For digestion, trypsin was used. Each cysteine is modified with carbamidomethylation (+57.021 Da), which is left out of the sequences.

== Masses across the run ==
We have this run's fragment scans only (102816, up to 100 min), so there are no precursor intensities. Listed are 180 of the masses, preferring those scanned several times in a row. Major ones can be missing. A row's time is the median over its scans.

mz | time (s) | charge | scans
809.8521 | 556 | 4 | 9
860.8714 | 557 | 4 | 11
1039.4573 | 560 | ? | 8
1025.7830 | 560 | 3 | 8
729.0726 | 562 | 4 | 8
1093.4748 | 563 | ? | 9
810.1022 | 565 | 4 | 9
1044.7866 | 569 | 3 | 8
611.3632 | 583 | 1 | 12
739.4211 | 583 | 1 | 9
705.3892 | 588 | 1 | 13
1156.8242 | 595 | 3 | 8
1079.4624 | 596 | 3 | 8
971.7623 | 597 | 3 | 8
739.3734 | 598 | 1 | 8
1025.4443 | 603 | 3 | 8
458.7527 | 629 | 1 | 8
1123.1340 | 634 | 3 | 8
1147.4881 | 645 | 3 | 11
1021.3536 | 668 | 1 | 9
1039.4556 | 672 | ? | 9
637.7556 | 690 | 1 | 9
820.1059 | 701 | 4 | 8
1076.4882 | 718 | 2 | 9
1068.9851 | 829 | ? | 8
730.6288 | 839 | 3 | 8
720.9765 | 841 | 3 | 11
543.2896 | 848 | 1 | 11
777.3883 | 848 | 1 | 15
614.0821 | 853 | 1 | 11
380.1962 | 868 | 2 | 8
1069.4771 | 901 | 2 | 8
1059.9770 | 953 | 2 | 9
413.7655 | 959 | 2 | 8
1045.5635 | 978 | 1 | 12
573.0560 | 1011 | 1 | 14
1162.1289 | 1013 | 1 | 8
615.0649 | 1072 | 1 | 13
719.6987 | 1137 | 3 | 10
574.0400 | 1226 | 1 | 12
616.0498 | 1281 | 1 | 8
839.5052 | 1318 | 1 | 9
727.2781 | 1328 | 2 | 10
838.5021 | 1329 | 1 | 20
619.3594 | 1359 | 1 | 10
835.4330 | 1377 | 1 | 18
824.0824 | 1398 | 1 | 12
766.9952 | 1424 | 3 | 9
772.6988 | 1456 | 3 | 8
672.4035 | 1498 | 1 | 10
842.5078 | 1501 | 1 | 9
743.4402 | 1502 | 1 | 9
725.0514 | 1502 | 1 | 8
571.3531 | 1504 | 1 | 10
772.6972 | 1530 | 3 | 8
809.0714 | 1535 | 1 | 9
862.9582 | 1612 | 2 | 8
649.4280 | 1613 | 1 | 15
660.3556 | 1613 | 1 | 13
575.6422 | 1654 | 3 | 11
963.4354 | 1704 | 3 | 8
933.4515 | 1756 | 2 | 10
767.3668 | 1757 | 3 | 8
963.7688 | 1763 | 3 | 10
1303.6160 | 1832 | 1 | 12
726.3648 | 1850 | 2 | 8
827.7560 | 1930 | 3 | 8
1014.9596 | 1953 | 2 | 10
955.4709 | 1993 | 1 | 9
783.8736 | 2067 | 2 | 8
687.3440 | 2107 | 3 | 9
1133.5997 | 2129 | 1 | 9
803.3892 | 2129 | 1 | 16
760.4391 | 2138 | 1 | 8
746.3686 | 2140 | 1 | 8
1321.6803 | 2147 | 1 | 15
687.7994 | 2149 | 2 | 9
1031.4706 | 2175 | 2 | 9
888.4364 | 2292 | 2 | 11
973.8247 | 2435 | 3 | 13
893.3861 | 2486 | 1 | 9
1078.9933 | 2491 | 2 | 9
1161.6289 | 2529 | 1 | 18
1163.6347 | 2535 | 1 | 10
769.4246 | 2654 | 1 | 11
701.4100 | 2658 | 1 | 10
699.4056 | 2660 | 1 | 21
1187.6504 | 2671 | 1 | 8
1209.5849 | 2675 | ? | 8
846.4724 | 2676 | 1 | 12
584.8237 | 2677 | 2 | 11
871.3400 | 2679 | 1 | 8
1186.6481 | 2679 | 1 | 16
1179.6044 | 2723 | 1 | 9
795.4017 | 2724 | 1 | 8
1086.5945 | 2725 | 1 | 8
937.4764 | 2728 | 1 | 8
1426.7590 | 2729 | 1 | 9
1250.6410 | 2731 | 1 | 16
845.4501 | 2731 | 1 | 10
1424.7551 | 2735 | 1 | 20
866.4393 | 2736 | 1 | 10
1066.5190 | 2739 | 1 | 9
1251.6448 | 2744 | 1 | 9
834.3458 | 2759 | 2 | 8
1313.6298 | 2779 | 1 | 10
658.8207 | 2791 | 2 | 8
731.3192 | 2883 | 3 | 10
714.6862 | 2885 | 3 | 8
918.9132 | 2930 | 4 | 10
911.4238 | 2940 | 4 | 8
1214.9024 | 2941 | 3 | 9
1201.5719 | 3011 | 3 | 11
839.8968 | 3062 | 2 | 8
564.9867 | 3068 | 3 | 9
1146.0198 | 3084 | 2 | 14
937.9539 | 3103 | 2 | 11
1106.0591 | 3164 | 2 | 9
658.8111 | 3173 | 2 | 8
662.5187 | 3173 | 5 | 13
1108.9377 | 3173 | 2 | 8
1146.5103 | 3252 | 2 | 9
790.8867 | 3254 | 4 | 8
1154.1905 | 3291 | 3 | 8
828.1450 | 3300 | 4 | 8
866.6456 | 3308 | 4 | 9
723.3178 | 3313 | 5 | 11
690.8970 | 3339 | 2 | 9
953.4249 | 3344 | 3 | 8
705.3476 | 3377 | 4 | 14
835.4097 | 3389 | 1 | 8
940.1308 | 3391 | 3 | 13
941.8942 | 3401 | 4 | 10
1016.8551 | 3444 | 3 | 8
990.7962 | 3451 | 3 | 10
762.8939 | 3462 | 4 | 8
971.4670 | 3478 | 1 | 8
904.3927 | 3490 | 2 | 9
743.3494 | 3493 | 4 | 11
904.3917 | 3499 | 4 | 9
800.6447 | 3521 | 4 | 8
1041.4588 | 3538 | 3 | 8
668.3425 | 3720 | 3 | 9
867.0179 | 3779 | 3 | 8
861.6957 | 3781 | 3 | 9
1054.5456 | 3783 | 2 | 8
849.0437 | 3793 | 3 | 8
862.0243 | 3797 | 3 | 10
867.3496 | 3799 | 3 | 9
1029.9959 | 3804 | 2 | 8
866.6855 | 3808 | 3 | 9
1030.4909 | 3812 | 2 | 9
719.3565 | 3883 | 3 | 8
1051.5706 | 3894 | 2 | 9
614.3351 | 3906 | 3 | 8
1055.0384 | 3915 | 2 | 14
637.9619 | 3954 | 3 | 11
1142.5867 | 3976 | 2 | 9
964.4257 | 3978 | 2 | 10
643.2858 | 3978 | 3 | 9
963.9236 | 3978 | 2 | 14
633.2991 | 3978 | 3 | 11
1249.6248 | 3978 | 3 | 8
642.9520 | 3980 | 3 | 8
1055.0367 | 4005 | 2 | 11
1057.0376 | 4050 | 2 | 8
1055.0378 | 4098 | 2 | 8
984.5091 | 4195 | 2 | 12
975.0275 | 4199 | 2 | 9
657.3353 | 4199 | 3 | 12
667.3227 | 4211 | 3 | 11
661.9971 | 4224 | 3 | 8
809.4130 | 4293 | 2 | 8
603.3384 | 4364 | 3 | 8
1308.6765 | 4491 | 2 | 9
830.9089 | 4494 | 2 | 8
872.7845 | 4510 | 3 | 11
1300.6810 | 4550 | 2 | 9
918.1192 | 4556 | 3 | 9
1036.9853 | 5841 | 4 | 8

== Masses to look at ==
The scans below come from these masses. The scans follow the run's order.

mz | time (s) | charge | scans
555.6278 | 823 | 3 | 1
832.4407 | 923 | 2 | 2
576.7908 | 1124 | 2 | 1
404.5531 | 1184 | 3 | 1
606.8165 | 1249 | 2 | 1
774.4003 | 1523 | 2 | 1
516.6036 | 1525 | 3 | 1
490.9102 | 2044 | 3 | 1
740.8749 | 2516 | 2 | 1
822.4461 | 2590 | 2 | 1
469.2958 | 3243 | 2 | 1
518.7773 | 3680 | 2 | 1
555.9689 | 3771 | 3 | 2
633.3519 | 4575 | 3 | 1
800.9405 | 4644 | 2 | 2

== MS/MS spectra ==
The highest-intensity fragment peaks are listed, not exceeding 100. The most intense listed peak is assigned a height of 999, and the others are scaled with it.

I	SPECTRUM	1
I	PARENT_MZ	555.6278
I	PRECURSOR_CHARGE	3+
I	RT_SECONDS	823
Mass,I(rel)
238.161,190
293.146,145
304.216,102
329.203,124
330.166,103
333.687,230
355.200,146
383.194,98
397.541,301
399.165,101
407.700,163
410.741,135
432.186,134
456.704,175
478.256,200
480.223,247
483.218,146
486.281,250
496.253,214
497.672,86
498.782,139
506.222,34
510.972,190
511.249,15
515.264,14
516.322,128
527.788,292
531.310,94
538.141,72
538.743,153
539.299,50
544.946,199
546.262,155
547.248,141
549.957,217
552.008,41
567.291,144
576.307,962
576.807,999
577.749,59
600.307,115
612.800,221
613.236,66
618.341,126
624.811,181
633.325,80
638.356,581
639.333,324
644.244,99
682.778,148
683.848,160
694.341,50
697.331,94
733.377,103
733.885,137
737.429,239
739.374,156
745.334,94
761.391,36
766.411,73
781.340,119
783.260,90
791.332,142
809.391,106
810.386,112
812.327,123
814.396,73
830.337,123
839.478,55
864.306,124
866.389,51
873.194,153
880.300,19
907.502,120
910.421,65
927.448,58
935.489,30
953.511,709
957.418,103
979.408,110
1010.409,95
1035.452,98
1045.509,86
Putative IDs:
#1 QAVTNPTN[Deamidated]TVYATKR - fairly high
Fragment ions:
ion	m/z
b4-NH3	383.19
y7-H2O++	410.74
b5-H2O	496.25
y9++	527.79
prec-NH3+++	549.96
y10-H2O++	567.29
y10++	576.31
y10++ isotope	576.81
y11-NH3++	624.81
y11++	633.33
y5	638.36
y12++	683.85
b7-H2O	694.34
y13++	733.38
y13++ isotope	733.89
y6	737.43
b8-H2O	809.39
b9-H2O	910.42
y8-H2O	935.49
y8	953.51

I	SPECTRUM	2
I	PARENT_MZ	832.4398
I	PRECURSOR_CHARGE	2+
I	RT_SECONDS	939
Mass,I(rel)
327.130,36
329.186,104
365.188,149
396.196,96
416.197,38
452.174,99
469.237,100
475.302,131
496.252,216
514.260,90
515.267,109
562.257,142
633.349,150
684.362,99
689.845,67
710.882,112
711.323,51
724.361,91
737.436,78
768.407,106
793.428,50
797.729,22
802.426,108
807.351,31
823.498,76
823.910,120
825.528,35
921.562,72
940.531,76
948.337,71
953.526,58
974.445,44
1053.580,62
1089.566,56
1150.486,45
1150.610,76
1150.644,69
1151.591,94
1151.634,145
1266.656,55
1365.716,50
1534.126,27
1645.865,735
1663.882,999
Putative IDs:
#1 QAVTNPTNTVYATKR - fairly high
Fragment ions:
ion	m/z
y4	475.30
b5-H2O	496.25
b5	514.26
y6	737.44
y14++	768.41
y9	1053.58
y10	1150.61
y12	1365.72
prec	1663.88

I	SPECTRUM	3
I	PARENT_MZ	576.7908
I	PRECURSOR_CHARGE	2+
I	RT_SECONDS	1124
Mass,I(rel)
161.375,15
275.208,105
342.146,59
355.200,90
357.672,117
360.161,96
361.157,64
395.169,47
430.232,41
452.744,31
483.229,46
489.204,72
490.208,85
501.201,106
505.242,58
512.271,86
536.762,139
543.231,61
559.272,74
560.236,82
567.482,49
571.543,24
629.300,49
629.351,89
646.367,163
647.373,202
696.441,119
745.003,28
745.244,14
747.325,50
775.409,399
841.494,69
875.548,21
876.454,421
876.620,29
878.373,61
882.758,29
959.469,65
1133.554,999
Putative IDs:
#1 EFTEAWNKK - high
Fragment ions:
ion	m/z
y2	275.21
b3-H2O	360.16
b4-H2O	489.20
y8++	512.27
b5-H2O	560.24
y5-NH3	629.35
y5	646.37
y6	775.41
y7	876.45
b7	878.37

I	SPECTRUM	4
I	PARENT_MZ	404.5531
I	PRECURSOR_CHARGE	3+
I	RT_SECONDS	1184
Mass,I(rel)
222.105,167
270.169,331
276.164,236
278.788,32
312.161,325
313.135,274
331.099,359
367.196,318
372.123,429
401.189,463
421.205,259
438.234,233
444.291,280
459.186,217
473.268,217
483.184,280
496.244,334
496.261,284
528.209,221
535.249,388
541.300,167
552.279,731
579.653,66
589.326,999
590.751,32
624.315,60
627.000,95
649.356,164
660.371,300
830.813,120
Putative IDs:
#1 KELFAANQYK - fairly high
Fragment ions:
ion	m/z
y5++	312.16
y3-NH3	421.21
y3	438.23
y4-NH3	535.25
y4	552.28
b6	660.37

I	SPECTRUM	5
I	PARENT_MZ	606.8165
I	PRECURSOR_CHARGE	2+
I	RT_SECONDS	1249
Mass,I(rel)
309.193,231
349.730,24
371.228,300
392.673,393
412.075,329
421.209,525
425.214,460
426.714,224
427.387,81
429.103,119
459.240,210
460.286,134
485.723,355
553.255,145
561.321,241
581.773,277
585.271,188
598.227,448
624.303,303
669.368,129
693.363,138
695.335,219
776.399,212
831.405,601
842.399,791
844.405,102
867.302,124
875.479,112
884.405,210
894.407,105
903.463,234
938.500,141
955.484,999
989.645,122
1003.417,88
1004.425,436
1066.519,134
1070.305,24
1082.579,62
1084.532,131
Putative IDs:
#1 KELFAAN[Deamidated]QYK - medium
#2 KELFAANQ[Deamidated]YK - very low
The fragments leave the site open.
Fragment ions, taking the likeliest candidate:
ion	m/z
b3	371.23
y3-NH3	421.21
y4	553.26
y5	624.30
y6	695.34
y7	842.40
b8	903.46
y8	955.48
b9	1066.52
y9	1084.53

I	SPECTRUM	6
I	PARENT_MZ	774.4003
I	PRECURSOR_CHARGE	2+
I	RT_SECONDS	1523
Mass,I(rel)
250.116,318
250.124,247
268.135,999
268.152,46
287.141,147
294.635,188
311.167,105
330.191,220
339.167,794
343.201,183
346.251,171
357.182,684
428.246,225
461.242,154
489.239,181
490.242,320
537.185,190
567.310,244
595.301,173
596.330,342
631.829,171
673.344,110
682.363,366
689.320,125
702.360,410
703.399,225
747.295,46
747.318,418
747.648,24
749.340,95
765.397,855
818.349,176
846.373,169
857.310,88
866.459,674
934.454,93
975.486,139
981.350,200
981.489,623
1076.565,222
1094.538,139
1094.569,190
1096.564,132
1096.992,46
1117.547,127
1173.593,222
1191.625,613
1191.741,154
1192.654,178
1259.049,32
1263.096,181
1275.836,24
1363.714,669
Putative IDs:
#1 SPTAPLDYEEVKAK - high
Fragment ions:
ion	m/z
b4-H2O	339.17
y3	346.25
b4	357.18
int DYEE	537.19
b6	567.31
y11++	631.83
y12-H2O++	673.34
y12++	682.36
y6	703.40
int PLDYEE	747.32
prec-H2O++	765.40
y7	866.46
y8	981.49
y9-H2O	1076.57
y9	1094.57
y10-H2O	1173.59
y10	1191.63
y12	1363.71

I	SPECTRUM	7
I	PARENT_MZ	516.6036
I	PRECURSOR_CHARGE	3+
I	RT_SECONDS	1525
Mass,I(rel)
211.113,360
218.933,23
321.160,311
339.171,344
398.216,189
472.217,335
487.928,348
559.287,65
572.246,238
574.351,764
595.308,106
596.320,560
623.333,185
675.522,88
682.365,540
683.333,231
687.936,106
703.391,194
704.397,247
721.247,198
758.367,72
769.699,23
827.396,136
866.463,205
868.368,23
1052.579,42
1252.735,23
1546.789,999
Same neutral mass as scan 6, at another charge and at about the same time. The peaks in common include that scan's y6, y7 and y12++.
Putative IDs:
#1 SPTAPLDYEEVKAK - fairly high
Fragment ions:
ion	m/z
b4-H2O	339.17
y5	574.35
int PTAPLD	595.31
y10++	596.32
y11-NH3++	623.33
y12++	682.37
y6	703.39
b8-H2O	827.40
y7	866.46

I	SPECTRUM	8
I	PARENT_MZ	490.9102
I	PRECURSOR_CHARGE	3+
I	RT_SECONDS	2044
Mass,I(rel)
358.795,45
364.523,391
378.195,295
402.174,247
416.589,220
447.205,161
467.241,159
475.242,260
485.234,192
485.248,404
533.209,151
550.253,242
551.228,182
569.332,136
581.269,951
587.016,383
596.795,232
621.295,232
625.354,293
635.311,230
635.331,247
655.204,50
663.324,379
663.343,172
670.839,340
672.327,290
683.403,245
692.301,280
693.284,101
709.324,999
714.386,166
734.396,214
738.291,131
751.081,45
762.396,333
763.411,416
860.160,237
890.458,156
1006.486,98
Putative IDs:
#1 MFRDIVQDYQR - fairly high
Fragment ions:
ion	m/z
prec-NH3+++	485.23
b4-NH3	533.21
b4	550.25
y4	581.27
a5	635.33
b5	663.32
y5-NH3	692.30
y5	709.32
b6	762.40
b7	890.46

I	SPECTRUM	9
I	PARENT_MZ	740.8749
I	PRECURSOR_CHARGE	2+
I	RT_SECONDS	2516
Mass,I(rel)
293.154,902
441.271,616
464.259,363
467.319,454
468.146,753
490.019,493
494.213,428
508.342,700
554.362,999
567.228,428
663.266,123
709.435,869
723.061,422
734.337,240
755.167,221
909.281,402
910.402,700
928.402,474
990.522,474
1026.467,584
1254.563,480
Putative IDs:
#1 LLDLVQQSCNYK - low
Fragment ions:
ion	m/z
y2-NH3	293.15
int LDLV	441.27
b5	554.36
y4-NH3	567.23
y8	1026.47
y10	1254.56

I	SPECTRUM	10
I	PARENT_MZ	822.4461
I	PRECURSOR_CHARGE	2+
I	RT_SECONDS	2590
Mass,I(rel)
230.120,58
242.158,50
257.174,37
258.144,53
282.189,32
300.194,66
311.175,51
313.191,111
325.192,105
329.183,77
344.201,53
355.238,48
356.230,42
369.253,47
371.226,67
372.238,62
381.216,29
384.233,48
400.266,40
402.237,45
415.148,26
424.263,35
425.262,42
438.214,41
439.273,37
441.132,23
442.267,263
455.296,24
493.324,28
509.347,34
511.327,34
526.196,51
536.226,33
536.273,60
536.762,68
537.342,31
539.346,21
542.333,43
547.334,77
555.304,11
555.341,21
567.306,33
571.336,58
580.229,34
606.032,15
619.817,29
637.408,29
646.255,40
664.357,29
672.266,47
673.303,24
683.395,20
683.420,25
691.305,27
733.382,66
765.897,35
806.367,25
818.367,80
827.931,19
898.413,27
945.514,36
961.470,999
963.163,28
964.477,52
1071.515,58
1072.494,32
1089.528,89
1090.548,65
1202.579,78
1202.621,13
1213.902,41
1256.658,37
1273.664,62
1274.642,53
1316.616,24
Putative IDs:
#1 ISVAALQPSDDFKPR - high
Fragment ions:
ion	m/z
int SVA	258.14
b3	300.19
int SVAA	329.18
b4	371.23
y3	400.27
int PSDD	415.15
b5-H2O	424.26
b5	442.27
y9-H2O++	536.27
y9-NH3++	536.76
b6-H2O	537.34
y4	547.33
b6	555.34
b7	683.42
y14++	765.90
y8	961.47
y9-H2O	1071.52
y9-NH3	1072.49
y9	1089.53
y10	1202.62
y11	1273.66

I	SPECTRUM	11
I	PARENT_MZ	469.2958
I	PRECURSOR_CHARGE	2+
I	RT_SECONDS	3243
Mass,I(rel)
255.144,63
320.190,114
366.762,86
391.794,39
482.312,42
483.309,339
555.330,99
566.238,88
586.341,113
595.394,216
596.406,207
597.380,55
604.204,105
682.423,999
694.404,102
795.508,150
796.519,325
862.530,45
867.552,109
Putative IDs:
#1 AALSLPLPR - high
Fragment ions:
ion	m/z
y2-NH3	255.14
y4	482.31
y5	595.39
y6	682.42
y7	795.51

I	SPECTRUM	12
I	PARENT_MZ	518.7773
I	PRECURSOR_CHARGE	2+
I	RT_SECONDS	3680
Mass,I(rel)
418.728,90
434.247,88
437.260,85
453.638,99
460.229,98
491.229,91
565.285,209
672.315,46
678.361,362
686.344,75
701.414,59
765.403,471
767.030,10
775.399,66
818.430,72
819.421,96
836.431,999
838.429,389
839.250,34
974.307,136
Putative IDs:
#1 SLASLMTWK - high
Fragment ions:
ion	m/z
y7++	418.73
y3	434.25
y4	565.29
y5	678.36
b7-H2O	686.34
y6	765.40
y7-H2O	818.43
y7-NH3	819.42
y7	836.43

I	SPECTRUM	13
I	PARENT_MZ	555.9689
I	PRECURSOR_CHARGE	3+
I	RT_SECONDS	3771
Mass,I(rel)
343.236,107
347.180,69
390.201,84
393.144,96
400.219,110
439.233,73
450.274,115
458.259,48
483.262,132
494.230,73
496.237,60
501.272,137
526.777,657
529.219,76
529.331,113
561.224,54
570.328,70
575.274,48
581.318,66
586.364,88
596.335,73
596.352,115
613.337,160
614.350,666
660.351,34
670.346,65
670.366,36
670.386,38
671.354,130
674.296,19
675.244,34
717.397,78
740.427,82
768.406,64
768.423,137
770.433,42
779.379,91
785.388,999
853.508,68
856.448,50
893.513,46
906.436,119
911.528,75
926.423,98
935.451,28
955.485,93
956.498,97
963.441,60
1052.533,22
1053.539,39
Putative IDs:
#1 KDGVTLPGIDGYFGVK - high
Fragment ions:
ion	m/z
b4	400.22
y4	450.27
b5-H2O	483.26
b5	501.27
y10++	526.78
b6-H2O	596.34
y5	613.34
b6	614.35
y6	670.35
a8	740.43
b8	768.42
y7	785.39
y9	955.49
y10	1052.53
b11	1053.54

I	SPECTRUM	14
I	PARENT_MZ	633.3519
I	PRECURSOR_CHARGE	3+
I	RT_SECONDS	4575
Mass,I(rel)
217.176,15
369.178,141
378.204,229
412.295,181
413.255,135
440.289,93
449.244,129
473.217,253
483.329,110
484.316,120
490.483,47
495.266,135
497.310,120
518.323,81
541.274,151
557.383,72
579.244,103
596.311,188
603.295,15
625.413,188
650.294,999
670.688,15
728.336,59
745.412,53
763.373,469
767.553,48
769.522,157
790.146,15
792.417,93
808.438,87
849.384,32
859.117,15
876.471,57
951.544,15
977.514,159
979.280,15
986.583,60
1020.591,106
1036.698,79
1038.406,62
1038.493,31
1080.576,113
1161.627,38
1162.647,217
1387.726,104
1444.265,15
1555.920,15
Putative IDs:
#1 VLQVAPEALTLLADSAMR - fairly high
Fragment ions:
ion	m/z
int APEA	369.18
a4	412.30
b4	440.29
y5	579.24
y6	650.29
y7	763.37
y8	876.47
y9	977.51
y11	1161.63
y13	1387.73

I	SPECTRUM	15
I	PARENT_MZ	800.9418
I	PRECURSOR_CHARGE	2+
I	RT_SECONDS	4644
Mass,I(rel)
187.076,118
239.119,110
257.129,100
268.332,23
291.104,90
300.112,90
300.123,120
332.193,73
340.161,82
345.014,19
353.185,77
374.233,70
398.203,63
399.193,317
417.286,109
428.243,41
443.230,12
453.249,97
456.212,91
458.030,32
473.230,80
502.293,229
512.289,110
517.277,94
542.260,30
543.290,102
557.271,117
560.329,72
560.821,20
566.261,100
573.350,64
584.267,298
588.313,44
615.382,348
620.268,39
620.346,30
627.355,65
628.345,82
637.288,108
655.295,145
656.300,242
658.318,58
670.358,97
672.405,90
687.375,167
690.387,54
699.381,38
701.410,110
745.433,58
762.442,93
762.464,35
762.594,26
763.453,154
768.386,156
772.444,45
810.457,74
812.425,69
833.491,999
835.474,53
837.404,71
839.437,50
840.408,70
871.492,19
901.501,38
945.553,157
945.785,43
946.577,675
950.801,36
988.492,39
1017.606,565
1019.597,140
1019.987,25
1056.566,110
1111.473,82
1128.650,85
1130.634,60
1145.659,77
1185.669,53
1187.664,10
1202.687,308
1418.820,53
Putative IDs:
#1 [Acetyl]-AADVGQALAFLQQVK - high
Fragment ions:
ion	m/z
b3	300.12
y3	374.23
b4	399.19
b5	456.21
y4	502.29
int FLQQ	517.28
b6-H2O	566.26
b6	584.27
y5	615.38
b7-H2O	637.29
b7	655.30
y6-NH3	745.43
y6	762.44
b8	768.39
y7	833.49
b9	839.44
y8	946.58
y9	1017.61
y10-NH3	1128.65
y10	1145.66
y11-NH3	1185.67
y11	1202.69

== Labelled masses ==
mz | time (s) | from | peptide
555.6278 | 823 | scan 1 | QAVTNPTN[Deamidated]TVYATKR
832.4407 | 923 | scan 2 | QAVTNPTNTVYATKR
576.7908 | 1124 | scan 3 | EFTEAWNKK
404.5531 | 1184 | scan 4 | KELFAANQYK
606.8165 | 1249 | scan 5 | KELFAAN[Deamidated]QYK (site uncertain)
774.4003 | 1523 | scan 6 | SPTAPLDYEEVKAK
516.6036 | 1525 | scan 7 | SPTAPLDYEEVKAK
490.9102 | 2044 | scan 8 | MFRDIVQDYQR
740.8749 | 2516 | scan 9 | LLDLVQQSCNYK (uncertain)
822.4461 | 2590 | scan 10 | ISVAALQPSDDFKPR
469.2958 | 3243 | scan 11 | AALSLPLPR
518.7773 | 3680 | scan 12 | SLASLMTWK
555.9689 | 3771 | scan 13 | KDGVTLPGIDGYFGVK
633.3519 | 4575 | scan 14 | VLQVAPEALTLLADSAMR
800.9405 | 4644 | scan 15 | [Acetyl]-AADVGQALAFLQQVK